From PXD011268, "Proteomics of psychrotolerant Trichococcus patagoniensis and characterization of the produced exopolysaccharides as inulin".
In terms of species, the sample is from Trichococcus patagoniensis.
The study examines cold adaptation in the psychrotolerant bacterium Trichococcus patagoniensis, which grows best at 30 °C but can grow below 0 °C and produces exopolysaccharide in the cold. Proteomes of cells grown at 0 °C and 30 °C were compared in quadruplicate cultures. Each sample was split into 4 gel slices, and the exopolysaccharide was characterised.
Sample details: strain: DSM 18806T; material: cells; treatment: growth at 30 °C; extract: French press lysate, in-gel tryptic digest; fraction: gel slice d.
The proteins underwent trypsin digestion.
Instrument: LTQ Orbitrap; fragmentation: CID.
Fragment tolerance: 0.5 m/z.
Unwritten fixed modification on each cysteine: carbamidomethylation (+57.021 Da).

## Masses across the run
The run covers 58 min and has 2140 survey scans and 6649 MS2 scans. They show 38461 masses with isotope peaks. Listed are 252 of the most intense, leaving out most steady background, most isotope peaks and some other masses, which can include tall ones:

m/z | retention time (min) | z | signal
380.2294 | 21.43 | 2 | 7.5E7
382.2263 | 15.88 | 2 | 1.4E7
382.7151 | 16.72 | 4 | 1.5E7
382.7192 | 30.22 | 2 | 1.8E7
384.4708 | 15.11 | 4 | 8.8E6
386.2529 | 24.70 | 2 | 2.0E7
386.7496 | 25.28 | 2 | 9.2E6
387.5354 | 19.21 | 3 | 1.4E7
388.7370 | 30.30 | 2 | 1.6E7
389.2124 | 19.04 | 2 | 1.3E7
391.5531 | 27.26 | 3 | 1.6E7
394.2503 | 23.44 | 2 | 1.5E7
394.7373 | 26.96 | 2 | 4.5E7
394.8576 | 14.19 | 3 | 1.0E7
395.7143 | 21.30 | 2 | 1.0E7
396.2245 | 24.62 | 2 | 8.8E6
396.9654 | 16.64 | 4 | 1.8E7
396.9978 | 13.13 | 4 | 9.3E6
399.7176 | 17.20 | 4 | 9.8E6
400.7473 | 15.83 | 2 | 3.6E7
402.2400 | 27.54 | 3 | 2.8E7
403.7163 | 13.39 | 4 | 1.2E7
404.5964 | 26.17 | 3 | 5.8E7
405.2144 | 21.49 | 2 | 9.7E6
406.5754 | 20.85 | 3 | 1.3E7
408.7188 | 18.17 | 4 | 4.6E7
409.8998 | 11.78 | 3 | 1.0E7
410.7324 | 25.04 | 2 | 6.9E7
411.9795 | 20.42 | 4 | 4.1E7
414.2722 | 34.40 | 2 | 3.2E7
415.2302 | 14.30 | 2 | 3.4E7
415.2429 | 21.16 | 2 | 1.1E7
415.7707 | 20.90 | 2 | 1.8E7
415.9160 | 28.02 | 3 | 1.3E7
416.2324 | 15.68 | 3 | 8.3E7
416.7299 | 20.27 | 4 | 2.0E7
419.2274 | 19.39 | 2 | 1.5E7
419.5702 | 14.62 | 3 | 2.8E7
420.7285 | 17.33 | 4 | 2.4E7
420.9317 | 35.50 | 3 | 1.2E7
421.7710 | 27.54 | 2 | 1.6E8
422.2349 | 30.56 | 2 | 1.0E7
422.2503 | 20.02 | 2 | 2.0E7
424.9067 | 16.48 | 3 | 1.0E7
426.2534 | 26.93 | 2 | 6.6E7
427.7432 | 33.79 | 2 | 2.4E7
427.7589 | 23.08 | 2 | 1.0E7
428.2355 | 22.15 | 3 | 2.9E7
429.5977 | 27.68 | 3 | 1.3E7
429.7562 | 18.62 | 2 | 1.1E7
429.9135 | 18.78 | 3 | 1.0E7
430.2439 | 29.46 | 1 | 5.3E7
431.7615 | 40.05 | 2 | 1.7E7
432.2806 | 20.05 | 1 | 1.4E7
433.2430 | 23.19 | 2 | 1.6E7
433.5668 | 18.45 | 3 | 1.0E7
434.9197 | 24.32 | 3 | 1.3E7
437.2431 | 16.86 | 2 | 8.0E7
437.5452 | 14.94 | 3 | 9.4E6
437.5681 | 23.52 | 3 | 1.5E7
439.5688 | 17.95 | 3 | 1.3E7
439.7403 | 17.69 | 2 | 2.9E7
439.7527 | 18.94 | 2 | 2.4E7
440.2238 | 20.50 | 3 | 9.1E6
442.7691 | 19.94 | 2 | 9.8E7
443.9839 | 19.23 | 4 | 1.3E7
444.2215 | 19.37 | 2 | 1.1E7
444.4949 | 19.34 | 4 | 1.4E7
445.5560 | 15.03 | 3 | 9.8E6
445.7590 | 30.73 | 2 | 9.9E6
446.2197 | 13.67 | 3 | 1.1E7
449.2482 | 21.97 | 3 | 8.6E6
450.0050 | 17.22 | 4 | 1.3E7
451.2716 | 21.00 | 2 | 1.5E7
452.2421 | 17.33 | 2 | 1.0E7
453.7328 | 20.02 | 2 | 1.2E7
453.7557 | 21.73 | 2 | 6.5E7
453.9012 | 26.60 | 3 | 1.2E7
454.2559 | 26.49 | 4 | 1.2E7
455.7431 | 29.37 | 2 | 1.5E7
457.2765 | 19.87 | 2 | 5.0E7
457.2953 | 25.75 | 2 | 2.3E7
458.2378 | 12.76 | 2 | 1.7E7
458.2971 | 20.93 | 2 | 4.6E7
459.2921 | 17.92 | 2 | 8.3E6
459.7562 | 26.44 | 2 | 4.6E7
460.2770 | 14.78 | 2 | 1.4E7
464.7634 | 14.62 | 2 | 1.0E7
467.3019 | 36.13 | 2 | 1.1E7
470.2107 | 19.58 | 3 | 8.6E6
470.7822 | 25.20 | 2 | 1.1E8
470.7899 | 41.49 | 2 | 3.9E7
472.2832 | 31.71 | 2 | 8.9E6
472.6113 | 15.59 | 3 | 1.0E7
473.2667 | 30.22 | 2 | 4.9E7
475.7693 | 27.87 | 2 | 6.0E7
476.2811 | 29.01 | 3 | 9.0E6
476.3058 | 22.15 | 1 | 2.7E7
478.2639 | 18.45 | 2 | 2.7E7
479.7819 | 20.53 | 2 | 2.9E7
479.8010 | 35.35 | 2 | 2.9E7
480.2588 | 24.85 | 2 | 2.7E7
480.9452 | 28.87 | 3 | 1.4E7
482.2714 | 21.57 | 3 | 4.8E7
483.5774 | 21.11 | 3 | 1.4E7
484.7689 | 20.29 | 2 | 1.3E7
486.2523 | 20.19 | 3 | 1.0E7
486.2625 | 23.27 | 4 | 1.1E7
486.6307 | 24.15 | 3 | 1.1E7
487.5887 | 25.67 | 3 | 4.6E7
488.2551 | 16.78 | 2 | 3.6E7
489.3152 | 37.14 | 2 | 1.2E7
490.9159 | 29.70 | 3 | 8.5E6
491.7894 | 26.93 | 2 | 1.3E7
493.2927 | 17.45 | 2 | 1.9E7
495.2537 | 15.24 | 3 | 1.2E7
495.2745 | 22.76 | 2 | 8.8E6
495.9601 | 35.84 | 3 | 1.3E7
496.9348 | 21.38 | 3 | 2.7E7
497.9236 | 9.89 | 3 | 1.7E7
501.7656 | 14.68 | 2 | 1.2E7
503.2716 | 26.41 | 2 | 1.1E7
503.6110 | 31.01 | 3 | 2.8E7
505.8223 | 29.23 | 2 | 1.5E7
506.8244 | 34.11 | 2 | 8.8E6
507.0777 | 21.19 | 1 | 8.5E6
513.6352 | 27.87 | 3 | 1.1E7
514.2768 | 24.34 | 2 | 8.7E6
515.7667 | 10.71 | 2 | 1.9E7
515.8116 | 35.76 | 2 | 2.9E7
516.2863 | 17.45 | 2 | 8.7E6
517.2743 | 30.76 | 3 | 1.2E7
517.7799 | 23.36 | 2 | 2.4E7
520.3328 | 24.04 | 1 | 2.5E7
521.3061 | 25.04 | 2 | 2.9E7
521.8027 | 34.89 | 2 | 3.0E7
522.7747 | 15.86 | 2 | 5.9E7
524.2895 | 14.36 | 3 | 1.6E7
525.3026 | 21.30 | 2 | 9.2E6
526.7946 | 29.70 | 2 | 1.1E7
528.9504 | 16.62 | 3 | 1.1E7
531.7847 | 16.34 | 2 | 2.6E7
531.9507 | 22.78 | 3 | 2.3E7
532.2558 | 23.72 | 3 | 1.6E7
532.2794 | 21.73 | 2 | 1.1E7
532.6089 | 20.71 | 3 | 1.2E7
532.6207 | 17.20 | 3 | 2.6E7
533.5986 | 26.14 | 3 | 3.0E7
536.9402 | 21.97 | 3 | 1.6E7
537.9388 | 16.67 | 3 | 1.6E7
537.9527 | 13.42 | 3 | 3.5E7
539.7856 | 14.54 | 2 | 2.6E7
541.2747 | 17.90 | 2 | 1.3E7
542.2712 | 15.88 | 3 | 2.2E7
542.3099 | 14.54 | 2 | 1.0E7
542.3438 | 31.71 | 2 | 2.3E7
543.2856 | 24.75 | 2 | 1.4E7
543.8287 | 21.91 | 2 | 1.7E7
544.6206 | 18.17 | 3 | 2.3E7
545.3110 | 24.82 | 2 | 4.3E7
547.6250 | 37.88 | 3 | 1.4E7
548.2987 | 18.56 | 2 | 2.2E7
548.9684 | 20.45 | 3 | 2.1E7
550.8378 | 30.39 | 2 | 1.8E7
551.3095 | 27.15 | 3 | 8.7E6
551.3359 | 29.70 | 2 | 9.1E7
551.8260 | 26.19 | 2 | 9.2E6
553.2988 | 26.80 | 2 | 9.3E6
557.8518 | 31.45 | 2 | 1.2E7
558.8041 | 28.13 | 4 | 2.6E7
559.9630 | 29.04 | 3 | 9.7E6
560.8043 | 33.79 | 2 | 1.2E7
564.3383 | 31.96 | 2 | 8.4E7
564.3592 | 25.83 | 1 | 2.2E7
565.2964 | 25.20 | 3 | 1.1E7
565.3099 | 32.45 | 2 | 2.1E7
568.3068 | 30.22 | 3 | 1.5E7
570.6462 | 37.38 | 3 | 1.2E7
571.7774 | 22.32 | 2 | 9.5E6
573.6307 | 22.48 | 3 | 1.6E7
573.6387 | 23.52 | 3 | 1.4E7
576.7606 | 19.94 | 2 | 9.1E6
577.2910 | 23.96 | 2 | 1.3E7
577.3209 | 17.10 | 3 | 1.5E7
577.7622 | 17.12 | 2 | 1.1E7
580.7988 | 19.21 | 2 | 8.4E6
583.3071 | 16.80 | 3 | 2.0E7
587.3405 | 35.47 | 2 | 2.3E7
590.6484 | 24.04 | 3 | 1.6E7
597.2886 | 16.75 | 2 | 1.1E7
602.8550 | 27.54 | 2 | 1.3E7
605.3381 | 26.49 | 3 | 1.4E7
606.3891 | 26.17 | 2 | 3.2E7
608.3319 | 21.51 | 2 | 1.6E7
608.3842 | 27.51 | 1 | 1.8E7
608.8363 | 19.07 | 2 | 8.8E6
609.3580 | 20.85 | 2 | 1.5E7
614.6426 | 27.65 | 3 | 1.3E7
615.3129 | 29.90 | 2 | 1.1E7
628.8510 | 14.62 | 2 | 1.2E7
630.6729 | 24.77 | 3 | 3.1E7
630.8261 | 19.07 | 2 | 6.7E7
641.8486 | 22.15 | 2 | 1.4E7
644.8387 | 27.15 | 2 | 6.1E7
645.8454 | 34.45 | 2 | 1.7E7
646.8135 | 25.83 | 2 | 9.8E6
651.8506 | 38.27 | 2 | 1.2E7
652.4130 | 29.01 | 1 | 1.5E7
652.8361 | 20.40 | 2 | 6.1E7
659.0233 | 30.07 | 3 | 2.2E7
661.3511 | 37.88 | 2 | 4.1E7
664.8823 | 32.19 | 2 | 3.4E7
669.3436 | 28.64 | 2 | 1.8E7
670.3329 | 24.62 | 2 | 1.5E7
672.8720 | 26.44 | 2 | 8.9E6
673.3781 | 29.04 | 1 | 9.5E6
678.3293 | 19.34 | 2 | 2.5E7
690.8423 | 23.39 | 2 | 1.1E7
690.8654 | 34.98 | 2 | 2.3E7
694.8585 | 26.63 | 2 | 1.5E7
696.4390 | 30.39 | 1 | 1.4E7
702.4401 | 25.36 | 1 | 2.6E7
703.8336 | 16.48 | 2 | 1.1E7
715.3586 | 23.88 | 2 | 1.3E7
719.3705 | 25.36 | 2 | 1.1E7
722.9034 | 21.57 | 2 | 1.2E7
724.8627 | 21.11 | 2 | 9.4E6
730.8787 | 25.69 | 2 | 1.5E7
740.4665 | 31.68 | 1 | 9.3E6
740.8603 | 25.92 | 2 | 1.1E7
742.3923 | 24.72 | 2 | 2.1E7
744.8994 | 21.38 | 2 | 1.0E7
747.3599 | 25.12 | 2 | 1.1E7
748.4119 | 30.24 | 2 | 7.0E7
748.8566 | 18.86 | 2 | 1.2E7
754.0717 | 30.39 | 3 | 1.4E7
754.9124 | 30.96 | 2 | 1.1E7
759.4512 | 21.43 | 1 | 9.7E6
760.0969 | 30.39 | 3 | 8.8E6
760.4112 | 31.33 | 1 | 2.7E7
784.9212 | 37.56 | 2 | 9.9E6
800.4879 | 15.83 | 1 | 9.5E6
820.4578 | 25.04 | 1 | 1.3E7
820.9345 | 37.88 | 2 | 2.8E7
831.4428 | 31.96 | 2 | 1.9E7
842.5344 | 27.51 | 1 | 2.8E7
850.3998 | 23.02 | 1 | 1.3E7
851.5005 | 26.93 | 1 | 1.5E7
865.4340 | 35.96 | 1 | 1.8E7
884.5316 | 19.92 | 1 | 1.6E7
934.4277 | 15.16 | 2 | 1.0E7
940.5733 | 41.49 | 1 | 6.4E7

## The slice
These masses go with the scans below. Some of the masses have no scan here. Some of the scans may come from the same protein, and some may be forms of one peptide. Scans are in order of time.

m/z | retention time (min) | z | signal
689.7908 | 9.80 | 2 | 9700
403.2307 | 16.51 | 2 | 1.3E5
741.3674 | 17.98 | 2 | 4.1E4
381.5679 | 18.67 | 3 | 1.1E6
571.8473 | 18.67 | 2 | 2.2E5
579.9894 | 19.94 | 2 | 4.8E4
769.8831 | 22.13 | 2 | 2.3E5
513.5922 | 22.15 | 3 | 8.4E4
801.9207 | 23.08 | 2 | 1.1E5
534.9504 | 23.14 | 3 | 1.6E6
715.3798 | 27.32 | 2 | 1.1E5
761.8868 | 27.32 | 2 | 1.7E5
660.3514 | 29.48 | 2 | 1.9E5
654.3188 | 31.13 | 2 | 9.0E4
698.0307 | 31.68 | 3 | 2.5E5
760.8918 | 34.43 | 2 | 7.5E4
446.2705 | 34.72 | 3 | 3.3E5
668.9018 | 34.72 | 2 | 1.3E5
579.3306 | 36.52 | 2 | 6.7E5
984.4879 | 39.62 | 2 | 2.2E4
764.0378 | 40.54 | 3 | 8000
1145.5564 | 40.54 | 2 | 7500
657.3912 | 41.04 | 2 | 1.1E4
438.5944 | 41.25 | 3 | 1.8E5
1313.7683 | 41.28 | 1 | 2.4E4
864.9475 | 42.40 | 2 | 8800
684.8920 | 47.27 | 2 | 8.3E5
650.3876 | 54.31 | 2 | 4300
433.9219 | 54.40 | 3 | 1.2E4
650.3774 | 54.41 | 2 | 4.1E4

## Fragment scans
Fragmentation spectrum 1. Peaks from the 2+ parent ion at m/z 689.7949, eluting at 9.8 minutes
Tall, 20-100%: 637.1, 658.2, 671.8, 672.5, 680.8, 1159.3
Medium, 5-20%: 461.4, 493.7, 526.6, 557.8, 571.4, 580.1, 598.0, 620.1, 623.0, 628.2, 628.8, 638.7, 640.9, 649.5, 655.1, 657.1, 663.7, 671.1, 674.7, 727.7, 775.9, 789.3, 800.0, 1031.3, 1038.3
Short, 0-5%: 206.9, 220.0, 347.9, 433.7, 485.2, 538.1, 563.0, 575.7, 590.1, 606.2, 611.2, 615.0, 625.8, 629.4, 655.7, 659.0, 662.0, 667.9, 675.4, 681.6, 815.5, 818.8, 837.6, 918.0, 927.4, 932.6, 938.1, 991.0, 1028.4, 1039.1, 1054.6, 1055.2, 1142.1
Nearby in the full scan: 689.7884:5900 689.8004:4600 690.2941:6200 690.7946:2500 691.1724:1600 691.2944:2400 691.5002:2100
Call: YCQLSHNQQNS - confident
Source protein: Nucleoside triphosphate/diphosphate phosphatase (C8U37_102170, A0A2T5IQF6)
Labelled peaks: 680.8: p-H2O 2+, 637.1: b10 2+, 1159.3: b9, 1031.3: b8, 1038.3: y9-NH3, 789.3: b6, 590.1: y5, 347.9: y3, 927.4: y8, 220.0: y2, 1039.1: y9-NH3 isotope

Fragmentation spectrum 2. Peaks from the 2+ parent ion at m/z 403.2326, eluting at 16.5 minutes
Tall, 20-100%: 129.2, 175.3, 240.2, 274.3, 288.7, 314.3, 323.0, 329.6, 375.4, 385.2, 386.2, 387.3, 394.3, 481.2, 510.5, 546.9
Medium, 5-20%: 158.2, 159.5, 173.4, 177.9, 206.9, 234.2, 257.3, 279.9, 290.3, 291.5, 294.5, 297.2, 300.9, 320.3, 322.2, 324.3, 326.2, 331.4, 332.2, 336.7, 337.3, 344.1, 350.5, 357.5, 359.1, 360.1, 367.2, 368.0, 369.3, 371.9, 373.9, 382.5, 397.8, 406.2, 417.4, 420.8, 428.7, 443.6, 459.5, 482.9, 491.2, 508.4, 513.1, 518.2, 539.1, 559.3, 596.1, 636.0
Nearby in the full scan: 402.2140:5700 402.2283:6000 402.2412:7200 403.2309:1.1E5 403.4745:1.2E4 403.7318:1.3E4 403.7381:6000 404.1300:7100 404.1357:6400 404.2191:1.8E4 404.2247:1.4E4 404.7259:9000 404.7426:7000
Call: no peptide assigned

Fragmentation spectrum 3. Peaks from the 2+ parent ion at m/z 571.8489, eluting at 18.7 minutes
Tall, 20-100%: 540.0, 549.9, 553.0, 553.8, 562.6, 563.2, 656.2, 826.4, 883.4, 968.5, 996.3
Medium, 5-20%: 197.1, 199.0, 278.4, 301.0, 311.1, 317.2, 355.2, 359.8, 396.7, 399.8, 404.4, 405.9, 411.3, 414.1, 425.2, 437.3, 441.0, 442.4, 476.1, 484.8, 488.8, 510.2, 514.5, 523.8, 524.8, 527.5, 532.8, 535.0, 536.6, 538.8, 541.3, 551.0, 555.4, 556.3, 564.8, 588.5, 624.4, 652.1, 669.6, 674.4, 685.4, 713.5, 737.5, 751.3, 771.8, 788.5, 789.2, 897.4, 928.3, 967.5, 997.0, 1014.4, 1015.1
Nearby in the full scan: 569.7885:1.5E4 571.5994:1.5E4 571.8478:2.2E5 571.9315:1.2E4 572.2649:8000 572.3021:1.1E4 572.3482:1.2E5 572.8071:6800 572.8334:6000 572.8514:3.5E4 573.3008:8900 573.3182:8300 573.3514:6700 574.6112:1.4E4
Call: VVREATGLGLK - confident
Source protein: Large ribosomal subunit protein bL12 (rplL, A0A2T5IJF2)
Labelled peaks: 996.3: b10, 883.4: b9, 562.6: p-H2O 2+, 826.4: b8, 656.2: b6, 788.5: y8, 713.5: b7, 555.4: b5, 442.4: b9 2+, 588.5: y6, 355.2: b3, 317.2: y3, 199.0: b2, 685.4: a7

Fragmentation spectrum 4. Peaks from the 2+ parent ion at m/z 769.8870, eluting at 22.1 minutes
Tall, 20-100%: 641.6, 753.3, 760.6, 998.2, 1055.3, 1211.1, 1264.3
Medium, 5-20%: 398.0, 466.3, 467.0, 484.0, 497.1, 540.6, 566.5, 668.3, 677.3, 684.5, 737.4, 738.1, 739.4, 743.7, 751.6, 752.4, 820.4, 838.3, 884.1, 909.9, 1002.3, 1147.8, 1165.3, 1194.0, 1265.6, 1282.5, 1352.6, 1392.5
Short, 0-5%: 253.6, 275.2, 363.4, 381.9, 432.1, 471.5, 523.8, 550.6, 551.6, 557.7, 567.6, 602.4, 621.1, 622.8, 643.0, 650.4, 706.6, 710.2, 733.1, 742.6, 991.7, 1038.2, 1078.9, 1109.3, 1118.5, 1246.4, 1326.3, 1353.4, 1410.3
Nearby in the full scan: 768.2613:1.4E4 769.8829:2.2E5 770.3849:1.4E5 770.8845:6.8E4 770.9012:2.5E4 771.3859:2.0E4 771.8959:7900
Call: GQAAGVGNSIM(ox)YVGAK - confident
Source protein: Phosphoribosylformylglycinamidine synthase subunit PurL (purL, A0A2T5IIH5)
Labelled peaks: 1055.3: y10, 760.6: p-H2O 2+, 1264.3: b13, 641.6: y13 2+, 998.2: y9, 484.0: b6, 677.3: y14 2+, 884.1: y8, 838.3: b10-NH3, 1392.5: b15, 1165.3: b12, 1282.5: y13, 467.0: b6-NH3, 1002.3: b11, 1246.4: b13-H2O, 1038.2: y10-NH3, 275.2: y3

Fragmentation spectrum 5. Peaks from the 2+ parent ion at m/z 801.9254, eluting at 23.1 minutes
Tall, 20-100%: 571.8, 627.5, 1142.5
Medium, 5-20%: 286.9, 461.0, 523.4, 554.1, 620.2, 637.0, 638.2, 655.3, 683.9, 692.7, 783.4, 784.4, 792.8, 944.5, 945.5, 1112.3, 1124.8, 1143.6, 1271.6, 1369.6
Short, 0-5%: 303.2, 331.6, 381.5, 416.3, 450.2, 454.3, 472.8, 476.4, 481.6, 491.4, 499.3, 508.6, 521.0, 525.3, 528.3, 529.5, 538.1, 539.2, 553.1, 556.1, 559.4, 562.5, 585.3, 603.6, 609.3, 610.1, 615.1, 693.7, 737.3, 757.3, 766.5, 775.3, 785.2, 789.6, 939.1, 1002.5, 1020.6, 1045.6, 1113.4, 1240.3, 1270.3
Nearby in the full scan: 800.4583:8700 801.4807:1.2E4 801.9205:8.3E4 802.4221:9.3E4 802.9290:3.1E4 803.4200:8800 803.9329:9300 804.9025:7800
Call: AFLEPTPEQVKESK - confident
Source protein: Phosphoribosylformylglycinamidine synthase subunit PurL (purL, A0A2T5IIH5)
Labelled peaks: 1142.5: y10, 627.5: y11-H2O 2+, 571.8: y10 2+, 1143.6: y10 isotope, 792.8: p-H2O 2+, 944.5: y8, 692.7: y12 2+, 1369.6: b12, 945.5: y8 isotope, 1271.6: y11, 472.8: y8 2+, 1045.6: y9

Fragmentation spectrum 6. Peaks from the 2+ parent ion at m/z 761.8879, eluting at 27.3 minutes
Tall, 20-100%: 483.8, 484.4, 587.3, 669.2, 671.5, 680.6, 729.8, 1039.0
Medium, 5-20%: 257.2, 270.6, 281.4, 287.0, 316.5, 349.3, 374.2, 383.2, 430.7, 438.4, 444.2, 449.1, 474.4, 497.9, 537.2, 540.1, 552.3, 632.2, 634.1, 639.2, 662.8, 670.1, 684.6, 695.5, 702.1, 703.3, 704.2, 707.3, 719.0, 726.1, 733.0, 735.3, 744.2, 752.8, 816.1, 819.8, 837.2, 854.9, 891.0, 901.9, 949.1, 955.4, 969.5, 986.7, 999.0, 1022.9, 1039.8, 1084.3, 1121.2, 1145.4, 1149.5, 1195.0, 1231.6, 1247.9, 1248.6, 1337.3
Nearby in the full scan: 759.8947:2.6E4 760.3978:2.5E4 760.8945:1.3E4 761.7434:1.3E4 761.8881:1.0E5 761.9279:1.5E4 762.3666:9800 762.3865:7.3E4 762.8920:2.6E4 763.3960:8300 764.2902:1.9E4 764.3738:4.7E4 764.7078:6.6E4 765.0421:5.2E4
Against scan 4, this peptide measures about 16.00 Da lighter. Shared peaks include that scan's b6. Shifted by that mass, divided by the ion's charge: scan 4's b12 to 1149.5, b13 to 1248.6, y13 2+ to 634.1, y14 2+ to 669.2.
Call: GQAAGVGNSIMYVGAK - fairly confident
Source protein: Phosphoribosylformylglycinamidine synthase subunit PurL (purL, A0A2T5IIH5)
Labelled peaks: 669.2: y14 2+, 484.4: b6, 1248.6: b13, 752.8: p-H2O 2+, 1149.5: b12, 374.2: y4, 1231.6: b13-NH3, 634.1: y13 2+, 257.2: b3 or y3-H2O, 537.2: y5

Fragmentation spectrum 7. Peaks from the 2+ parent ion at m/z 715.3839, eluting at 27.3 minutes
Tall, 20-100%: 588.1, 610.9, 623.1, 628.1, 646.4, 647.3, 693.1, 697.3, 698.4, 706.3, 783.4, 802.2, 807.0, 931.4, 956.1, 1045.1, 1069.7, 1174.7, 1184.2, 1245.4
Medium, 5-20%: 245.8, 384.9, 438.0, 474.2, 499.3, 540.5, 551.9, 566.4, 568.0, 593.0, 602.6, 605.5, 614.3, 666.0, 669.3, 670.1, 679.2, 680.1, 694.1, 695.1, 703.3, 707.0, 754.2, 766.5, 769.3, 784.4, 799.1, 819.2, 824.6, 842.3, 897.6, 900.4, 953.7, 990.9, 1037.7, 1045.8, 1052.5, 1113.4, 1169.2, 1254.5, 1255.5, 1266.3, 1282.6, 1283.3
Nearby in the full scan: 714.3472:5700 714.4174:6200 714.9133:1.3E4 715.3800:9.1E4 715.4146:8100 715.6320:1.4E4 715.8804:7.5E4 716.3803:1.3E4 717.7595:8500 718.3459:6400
Call: IAAENETINLDVK - confident
Source protein: Phosphoribosylformylglycinamidine synthase subunit PurL (purL, A0A2T5IIH5)
Labelled peaks: 706.3: p-H2O 2+, 623.1: y11 2+, 802.2: y7, 1184.2: b11, 588.1: y5, 1245.4: y11, 931.4: y8, 956.1: b9, 628.1: b6, 499.3: b5, 842.3: b8, 1283.3: b12, 384.9: b4, 245.8: y2, 474.2: y4

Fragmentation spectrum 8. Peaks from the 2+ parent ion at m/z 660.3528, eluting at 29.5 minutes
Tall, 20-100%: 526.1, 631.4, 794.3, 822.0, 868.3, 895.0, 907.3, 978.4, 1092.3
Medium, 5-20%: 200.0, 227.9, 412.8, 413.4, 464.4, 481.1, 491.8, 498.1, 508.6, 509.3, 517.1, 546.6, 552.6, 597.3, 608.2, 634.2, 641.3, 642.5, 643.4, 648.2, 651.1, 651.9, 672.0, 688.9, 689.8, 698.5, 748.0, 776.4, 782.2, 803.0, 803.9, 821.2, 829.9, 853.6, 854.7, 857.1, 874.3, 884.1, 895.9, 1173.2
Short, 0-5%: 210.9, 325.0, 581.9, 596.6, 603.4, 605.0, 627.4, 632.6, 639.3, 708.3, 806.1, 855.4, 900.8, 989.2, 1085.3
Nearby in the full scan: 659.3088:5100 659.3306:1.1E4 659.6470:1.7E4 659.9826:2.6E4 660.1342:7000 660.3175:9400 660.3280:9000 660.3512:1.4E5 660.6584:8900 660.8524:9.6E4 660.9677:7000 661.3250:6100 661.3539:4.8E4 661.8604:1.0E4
Call: NLNAIYNADLAK - confident
Source protein: Heliorhodopsin HeR (C8U37_10652, A0A2T5IM70)
Labelled peaks: 794.3: y7, 1092.3: y10, 907.3: y8, 526.1: b5, 978.4: y9, 651.1: p-H2O 2+, 546.6: y10 2+, 227.9: b2, 874.3: b8, 517.1: y5, 498.1: a5, 325.0: b3-NH3, 210.9: b2-NH3, 989.2: b9, 1085.3: b10-NH3

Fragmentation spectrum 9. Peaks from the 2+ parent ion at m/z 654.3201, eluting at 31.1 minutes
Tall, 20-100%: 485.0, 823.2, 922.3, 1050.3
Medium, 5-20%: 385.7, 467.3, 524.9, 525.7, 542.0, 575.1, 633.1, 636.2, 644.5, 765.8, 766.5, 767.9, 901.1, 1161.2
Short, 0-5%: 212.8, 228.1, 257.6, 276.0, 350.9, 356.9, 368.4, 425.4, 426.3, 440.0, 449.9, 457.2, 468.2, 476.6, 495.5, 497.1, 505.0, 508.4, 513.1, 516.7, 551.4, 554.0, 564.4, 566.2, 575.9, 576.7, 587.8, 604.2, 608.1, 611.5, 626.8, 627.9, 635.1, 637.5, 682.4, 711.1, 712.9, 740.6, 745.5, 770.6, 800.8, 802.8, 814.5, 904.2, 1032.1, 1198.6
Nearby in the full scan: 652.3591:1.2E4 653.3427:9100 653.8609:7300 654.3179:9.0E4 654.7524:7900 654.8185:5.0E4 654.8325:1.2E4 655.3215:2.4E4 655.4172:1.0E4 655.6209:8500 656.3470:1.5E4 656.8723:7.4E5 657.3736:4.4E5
Call: SAVQVGDPFMEK - confident
Source protein: Phosphoribosylformylglycinamidine synthase subunit PurL (purL, A0A2T5IIH5)
Labelled peaks: 823.2: y7, 922.3: y8, 485.0: b5, 1050.3: y9, 575.1: y10 2+, 525.7: y9 2+, 1161.2: b11, 633.1: y5-H2O, 901.1: b9, 542.0: b6, 457.2: a5, 276.0: y2, 904.2: y8-H2O, 554.0: y4

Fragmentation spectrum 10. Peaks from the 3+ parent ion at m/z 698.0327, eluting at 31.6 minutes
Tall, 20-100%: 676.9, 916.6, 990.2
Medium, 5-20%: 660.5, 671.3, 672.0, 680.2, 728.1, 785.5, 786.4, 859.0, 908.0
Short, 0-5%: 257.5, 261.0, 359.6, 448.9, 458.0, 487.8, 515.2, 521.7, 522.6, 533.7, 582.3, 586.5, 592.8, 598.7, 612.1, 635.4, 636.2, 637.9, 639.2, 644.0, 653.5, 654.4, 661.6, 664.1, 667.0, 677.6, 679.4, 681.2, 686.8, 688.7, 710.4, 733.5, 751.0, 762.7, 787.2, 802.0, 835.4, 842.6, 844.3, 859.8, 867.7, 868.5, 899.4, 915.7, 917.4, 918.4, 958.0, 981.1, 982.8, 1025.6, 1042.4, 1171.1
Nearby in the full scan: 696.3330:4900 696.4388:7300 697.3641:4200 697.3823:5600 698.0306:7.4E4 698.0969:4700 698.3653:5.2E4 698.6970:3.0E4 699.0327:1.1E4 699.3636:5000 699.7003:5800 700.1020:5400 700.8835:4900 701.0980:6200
Call: LM(ox)DFDLAVEKQNQANVLK - confident
Source protein: Phosphoribosylformylglycinamidine synthase subunit PurL (purL, A0A2T5IIH5)
Labelled peaks: 916.6: y16 2+, 990.2: y17 2+, 785.5: y14 2+, 728.1: y13 2+, 859.0: y15 2+, 671.3: y12 2+, 586.5: y10 2+, 261.0: b2, 521.7: y9 2+

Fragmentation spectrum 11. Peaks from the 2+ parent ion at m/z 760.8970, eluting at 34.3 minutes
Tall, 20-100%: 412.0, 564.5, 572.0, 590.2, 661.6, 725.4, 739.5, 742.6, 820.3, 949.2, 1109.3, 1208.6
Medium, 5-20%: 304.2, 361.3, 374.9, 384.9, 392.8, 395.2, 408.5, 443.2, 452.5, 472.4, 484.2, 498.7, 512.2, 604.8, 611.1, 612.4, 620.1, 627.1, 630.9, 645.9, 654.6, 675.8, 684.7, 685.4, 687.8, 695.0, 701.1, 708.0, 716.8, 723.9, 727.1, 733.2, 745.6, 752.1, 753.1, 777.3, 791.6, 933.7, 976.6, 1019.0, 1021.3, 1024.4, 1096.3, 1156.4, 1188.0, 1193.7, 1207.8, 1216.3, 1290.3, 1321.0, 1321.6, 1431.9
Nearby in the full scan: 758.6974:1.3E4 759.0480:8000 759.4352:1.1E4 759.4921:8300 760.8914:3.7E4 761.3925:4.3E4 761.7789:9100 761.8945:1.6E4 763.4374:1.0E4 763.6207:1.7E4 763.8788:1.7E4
Call: AQIVCEPSLSAFAK - confident
Source protein: Ribonuclease 3 (rnc, A0A2T5IAF0)
Labelled peaks: 1109.3: y10, 1208.6: y11, 949.2: y9, 820.3: y8, 412.0: b4, 725.4: y13 2+, 572.0: b5, 701.1: b6, 1321.6: y12, 1156.4: b11, 395.2: b4-NH3, 604.8: y11 2+

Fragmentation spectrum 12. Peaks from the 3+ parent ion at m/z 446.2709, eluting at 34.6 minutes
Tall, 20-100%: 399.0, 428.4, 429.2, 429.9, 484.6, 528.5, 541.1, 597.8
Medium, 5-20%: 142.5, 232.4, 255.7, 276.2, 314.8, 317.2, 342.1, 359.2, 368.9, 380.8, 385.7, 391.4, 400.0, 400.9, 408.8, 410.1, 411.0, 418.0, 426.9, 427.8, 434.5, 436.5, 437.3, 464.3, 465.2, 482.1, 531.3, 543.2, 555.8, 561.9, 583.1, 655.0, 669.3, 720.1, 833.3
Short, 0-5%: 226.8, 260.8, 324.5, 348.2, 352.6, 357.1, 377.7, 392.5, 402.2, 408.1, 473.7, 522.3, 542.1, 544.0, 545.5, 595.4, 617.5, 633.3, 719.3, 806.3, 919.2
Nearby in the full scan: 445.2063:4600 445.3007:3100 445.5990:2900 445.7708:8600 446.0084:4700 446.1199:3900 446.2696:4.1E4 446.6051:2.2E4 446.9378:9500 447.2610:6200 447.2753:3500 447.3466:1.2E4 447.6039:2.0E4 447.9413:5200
Call: AAIIITHIIDTR - confident
Source protein: Nucleotide-binding universal stress UspA family protein (C8U37_101166, A0A2T5IR85)
Labelled peaks: 597.8: y10 2+, 541.1: y9 2+, 399.0: y10 3+, 484.6: y8 2+, 428.4: y7 2+, 255.7: b3, 833.3: b8, 368.9: b4, 720.1: b7, 482.1: b5, 583.1: b6, 531.3: b10 2+, 377.7: y6 2+, 633.3: y11 2+, 473.7: b9 2+

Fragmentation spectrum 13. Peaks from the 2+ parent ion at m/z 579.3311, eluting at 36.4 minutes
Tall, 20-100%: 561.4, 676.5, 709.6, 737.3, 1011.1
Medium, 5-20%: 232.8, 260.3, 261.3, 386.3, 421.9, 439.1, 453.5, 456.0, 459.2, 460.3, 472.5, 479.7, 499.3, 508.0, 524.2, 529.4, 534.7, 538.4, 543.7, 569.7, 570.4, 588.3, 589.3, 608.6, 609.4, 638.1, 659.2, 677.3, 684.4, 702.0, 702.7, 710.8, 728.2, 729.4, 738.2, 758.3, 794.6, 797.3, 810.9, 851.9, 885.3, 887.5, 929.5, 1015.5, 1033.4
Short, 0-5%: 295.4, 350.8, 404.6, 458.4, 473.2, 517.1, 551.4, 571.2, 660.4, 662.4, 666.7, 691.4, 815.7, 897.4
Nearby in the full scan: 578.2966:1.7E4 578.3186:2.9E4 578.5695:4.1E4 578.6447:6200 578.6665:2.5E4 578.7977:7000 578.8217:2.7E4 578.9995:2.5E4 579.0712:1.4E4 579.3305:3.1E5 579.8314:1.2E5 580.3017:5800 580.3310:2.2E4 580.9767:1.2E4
Call: AAQNALESLIK - confident
Source protein: Ribonuclease 3 (rnc, A0A2T5IAF0)
Labelled peaks: 456.0: b5, 887.5: y8, 460.3: y4, 499.3: y9-H2O 2+, 589.3: y5, 439.1: b5-NH3, 1015.5: y9, 260.3: y2, 684.4: y6-H2O

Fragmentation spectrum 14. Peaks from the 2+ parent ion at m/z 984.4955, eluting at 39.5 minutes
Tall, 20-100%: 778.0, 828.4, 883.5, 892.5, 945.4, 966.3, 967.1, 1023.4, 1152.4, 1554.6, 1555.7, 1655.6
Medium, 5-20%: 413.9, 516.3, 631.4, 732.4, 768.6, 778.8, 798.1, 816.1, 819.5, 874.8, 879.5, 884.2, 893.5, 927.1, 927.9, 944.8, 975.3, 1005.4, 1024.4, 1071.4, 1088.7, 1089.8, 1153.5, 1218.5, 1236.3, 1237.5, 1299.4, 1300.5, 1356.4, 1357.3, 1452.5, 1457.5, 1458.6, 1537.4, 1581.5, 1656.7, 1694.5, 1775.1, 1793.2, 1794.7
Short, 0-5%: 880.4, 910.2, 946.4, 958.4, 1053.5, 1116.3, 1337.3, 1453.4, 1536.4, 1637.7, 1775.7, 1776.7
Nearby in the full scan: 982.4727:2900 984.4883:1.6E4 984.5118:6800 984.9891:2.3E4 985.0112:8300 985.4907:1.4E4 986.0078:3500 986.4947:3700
Call: AIQTPTGFEGSFTDEIVR - confident
Source protein: Nucleotide-binding universal stress UspA family protein (C8U37_101166, A0A2T5IR85)
Labelled peaks: 1554.6: y14, 892.5: y16 2+, 828.4: y15 2+, 883.5: y16-H2O 2+, 778.0: y14 2+, 1555.7: y14 isotope, 966.3: y8, 1655.6: y15, 1023.4: y9, 1152.4: y10, 945.4: b9, 798.1: b8-H2O, 1356.4: y12, 879.5: y7, 1299.4: y11, 1153.5: y10 isotope, 1452.5: b14, 1656.7: y15 isotope, 1024.4: y9 isotope, 1300.5: y11 isotope, 1457.5: y13, 732.4: y6, 1071.4: b11-H2O, 413.9: b4, 1458.6: y13 isotope, 975.3: p-H2O 2+, 1005.4: y9-H2O, 1218.5: b12-H2O, 1357.3: y12 isotope, 1581.5: b15, 516.3: y4, 946.4: b9 isotope, 880.4: y7 isotope, 1775.7: b17-H2O, 1637.7: y15-H2O, 1453.4: b14 isotope

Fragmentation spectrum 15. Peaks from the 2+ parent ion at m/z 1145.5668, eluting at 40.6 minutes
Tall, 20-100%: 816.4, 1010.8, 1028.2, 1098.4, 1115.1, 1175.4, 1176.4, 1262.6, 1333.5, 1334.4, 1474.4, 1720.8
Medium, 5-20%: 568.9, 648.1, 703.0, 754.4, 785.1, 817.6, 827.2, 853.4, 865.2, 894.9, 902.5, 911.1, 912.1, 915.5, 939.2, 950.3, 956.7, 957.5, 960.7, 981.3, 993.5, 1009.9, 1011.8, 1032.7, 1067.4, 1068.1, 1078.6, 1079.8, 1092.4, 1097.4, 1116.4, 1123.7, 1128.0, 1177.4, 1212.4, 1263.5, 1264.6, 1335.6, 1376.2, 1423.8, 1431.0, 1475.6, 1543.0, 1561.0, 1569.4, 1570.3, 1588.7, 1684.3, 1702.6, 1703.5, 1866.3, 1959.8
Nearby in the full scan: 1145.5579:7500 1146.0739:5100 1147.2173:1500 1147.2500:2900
Call: GVSYYCNLASPYVIDQEALK - confident
Source protein: Nucleoside triphosphate/diphosphate phosphatase (C8U37_102170, A0A2T5IQF6)
Labelled peaks: 1175.4: y10, 1262.6: y11, 1333.5: y12, 1028.2: b9, 1098.4: b10-NH3, 1474.4: b13, 1176.4: y10 isotope, 1334.4: y12 isotope, 816.4: y7, 1720.8: y15, 1067.4: y18 2+, 915.5: y8, 1212.4: b11, 957.5: b8, 1475.6: b13 isotope, 1263.5: y11 isotope, 827.2: b7-NH3, 939.2: b8-H2O, 1078.6: y9, 1702.6: b15, 703.0: y6, 1097.4: b10-H2O, 1959.8: b17, 817.6: y7 isotope

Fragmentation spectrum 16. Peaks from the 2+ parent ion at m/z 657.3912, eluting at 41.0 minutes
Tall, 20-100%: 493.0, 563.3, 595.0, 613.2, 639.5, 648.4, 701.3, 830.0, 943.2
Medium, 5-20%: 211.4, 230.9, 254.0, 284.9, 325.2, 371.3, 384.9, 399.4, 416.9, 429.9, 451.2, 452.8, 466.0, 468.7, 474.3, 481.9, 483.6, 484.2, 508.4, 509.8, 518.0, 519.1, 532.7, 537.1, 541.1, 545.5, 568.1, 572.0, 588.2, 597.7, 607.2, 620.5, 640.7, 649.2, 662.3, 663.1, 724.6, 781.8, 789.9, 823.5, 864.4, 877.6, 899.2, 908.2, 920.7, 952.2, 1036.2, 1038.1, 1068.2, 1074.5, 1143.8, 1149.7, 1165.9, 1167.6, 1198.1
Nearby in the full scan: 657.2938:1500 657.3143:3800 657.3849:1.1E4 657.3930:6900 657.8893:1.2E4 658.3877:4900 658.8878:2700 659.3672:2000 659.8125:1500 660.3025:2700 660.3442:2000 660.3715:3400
Call: VATVLELNDLVK - confident
Source protein: Large ribosomal subunit protein bL12 (rplL, A0A2T5IJF2)
Labelled peaks: 648.4: p-H2O 2+, 943.2: y8, 830.0: y7, 613.2: b6, 701.3: y6, 563.3: y10-H2O 2+, 1068.2: b10, 484.2: b5, 474.3: y4, 466.0: b5-H2O, 371.3: b4, 1167.6: b11, 588.2: y5, 254.0: b3-H2O

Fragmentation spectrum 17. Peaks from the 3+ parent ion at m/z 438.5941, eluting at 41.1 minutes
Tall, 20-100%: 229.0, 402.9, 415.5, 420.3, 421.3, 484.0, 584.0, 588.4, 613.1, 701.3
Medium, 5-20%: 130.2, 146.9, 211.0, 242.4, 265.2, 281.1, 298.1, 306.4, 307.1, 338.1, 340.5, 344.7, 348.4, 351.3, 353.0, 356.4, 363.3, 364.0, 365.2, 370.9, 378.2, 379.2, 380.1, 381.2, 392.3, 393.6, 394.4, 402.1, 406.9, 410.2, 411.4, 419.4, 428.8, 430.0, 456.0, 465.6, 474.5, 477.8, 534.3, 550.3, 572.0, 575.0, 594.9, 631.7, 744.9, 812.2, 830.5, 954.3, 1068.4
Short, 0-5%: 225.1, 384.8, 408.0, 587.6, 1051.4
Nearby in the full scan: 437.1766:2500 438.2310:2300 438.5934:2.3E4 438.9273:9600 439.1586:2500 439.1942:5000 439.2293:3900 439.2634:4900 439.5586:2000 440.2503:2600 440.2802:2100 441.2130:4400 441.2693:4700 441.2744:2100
The same neutral mass as scan 16, at another charge and at about the same time. Recurring here: that scan's b4, b5, b6, b10, y5 and y6.
Call: VATVLELNDLVK - confident
Source protein: Large ribosomal subunit protein bL12 (rplL, A0A2T5IJF2)
Labelled peaks: 420.3: b8 2+, 613.1: b6, 701.3: y6, 588.4: y5, 229.0: y2-NH3, 415.5: y7 2+, 484.0: b5, 584.0: b11 2+, 307.1: b6 2+, 351.3: y6 2+, 370.9: b4, 1068.4: b10, 298.1: b6-H2O 2+, 353.0: b4-H2O, 146.9: y1, 572.0: y10 2+, 1051.4: b10-NH3

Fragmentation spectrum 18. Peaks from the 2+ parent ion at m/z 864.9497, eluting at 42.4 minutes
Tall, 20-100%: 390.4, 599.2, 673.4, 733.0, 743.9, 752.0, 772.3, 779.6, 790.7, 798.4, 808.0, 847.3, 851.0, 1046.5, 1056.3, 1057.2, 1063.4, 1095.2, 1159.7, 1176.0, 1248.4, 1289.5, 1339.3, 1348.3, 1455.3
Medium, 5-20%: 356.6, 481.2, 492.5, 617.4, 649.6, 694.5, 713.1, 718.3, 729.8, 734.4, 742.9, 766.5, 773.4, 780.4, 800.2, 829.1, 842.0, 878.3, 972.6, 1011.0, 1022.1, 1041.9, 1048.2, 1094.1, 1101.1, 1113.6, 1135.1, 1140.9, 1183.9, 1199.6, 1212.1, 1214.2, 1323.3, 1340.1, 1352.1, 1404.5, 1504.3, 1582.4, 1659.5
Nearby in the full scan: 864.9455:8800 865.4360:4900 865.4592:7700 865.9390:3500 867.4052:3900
Call: GNPLVNAMCVGLIDQK - confident
Source protein: Phosphoribosylformylglycinamidine synthase subunit PurL (purL, A0A2T5IIH5)
Labelled peaks: 779.6: y14 2+, 1056.3: b10, 1339.3: b13, 1248.4: y11, 673.4: y6, 1063.4: y9, 772.3: y7, 1057.2: b10 isotope, 1095.2: b11-H2O, 599.2: y5-NH3, 1582.4: b15, 481.2: b5, 773.4: y7 isotope

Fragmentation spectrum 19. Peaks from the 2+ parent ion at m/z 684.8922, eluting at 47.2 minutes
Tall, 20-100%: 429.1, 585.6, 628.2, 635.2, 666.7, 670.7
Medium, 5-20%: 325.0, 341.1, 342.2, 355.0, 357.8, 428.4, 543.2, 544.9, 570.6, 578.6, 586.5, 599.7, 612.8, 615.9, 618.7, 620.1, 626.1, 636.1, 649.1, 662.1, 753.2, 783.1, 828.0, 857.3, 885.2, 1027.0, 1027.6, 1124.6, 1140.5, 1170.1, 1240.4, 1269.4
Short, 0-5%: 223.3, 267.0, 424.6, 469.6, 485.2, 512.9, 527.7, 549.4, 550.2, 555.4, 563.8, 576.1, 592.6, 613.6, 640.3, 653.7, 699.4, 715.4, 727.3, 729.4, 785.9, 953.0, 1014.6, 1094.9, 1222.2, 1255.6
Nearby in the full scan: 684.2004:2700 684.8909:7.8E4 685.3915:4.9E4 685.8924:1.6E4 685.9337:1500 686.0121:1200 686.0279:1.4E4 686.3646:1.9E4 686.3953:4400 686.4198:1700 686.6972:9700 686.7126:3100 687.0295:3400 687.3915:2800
Call: no reliable match

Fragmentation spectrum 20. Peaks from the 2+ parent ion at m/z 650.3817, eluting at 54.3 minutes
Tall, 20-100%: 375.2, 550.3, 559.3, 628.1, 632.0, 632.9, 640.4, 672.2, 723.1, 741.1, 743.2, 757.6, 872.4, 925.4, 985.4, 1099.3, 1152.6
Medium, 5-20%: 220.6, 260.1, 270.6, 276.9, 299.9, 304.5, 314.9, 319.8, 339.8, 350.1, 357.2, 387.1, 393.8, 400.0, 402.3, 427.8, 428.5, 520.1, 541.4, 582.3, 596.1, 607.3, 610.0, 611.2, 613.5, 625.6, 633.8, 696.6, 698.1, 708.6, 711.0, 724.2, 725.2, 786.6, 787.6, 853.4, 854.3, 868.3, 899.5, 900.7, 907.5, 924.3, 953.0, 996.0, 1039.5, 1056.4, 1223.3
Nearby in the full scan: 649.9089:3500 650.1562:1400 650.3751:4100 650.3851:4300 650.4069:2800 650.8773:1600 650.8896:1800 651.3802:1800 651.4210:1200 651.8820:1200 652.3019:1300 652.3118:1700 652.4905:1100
Call: SLNIEAIIADIK - confident
Source protein: Large ribosomal subunit protein bL12 (rplL, A0A2T5IJF2)
Labelled peaks: 872.4: y8, 743.2: y7, 628.1: b6, 1099.3: y10, 672.2: y6, 925.4: b9, 985.4: y9, 550.3: y10 2+, 559.3: y5, 375.2: y3, 741.1: b7, 723.1: b7-H2O, 400.0: a4, 314.9: b3, 854.3: b8, 260.1: y2, 357.2: y3-H2O

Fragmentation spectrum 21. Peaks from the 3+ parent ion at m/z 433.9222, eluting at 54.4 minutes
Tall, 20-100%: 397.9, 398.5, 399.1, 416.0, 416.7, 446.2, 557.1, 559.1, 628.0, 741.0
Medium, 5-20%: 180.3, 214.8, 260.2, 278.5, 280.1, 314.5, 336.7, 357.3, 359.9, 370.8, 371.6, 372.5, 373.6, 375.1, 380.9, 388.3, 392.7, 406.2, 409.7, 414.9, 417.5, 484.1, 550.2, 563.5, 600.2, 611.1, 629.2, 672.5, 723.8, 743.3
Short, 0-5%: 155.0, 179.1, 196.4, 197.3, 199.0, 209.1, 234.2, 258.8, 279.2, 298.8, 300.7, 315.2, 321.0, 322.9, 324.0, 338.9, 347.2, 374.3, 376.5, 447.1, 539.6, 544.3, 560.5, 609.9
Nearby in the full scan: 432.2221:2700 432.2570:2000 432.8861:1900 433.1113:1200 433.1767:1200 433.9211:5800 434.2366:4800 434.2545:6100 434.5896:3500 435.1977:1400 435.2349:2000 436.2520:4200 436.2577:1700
The same neutral mass as scan 20, at another charge and at about the same time. Shared peaks include scan 20's b6, b7, y3, y5, y7 and y10 2+.
Call: SLNIEAIIADIK - confident
Source protein: Large ribosomal subunit protein bL12 (rplL, A0A2T5IJF2)
Labelled peaks: 559.1: y5, 741.0: b7, 628.0: b6, 446.2: y4, 557.1: b5, 314.5: b6 2+, 336.7: y6 2+, 280.1: y5 2+, 375.1: y3, 550.2: y10 2+, 743.3: y7, 447.1: y4 isotope

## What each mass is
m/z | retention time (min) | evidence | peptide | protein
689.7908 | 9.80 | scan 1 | YCQLSHNQQNS | Nucleoside triphosphate/diphosphate phosphatase (A0A2T5IQF6)
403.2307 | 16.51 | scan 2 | unknown | -
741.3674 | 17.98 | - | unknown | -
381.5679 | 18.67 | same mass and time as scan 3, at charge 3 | VVREATGLGLK | rplL
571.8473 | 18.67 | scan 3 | VVREATGLGLK | rplL
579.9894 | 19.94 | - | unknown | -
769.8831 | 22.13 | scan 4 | GQAAGVGNSIM(ox)YVGAK | purL
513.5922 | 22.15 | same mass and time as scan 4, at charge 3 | GQAAGVGNSIM(ox)YVGAK | purL
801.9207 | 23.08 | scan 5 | AFLEPTPEQVKESK | purL
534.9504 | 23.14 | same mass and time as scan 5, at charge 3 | AFLEPTPEQVKESK | purL
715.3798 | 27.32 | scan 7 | IAAENETINLDVK | purL
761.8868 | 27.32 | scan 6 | GQAAGVGNSIMYVGAK | purL
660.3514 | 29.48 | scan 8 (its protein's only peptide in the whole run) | NLNAIYNADLAK | Heliorhodopsin HeR (A0A2T5IM70) (rests on one peptide)
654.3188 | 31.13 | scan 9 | SAVQVGDPFMEK | purL
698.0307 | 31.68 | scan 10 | LM(ox)DFDLAVEKQNQANVLK | purL
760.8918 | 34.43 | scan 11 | AQIVCEPSLSAFAK | rnc
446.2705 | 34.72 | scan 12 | AAIIITHIIDTR | Nucleotide-binding universal stress UspA family protein (A0A2T5IR85)
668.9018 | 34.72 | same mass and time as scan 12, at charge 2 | AAIIITHIIDTR | Nucleotide-binding universal stress UspA family protein (A0A2T5IR85)
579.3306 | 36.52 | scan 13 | AAQNALESLIK | rnc
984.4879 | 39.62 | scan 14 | AIQTPTGFEGSFTDEIVR | Nucleotide-binding universal stress UspA family protein (A0A2T5IR85)
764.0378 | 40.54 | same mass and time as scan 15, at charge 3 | GVSYYCNLASPYVIDQEALK | Nucleoside triphosphate/diphosphate phosphatase (A0A2T5IQF6)
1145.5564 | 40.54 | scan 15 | GVSYYCNLASPYVIDQEALK | Nucleoside triphosphate/diphosphate phosphatase (A0A2T5IQF6)
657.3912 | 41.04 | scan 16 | VATVLELNDLVK | rplL
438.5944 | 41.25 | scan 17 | VATVLELNDLVK | rplL
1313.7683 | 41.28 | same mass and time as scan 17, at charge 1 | VATVLELNDLVK | rplL
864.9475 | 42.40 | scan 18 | GNPLVNAMCVGLIDQK | purL
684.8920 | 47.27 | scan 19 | unknown | -
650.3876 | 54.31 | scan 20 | SLNIEAIIADIK | rplL
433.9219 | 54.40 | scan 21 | SLNIEAIIADIK | rplL
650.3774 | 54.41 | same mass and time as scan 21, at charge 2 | SLNIEAIIADIK | rplL

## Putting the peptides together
- Scans 1 and 15: 2 peptides of Nucleoside triphosphate/diphosphate phosphatase (C8U37_102170, A0A2T5IQF6). These scans cover residues 81-100 and 171-181 of its 181 residues.
- Scans 3, 16, 17, 20 and 21: 3 peptides of Large ribosomal subunit protein bL12 (rplL, A0A2T5IJF2). These scans cover residues 2-25 and 72-82 of its 121 residues.
- Scans 4, 5, 6, 7, 9, 10 and 18: 6 peptides of Phosphoribosylformylglycinamidine synthase subunit PurL (purL, A0A2T5IIH5). These scans cover residues 2-15, 182-197, 202-217, 242-253, 609-626 and 712-724 of its 742 residues.
- Scans 11 and 13: 2 peptides of Ribonuclease 3 (rnc, A0A2T5IAF0). These scans cover residues 79-92 and 219-229 of its 229 residues.
- Scans 12 and 14: 2 peptides of Nucleotide-binding universal stress UspA family protein (C8U37_101166, A0A2T5IR85). These scans cover residues 34-63 of its 155 residues.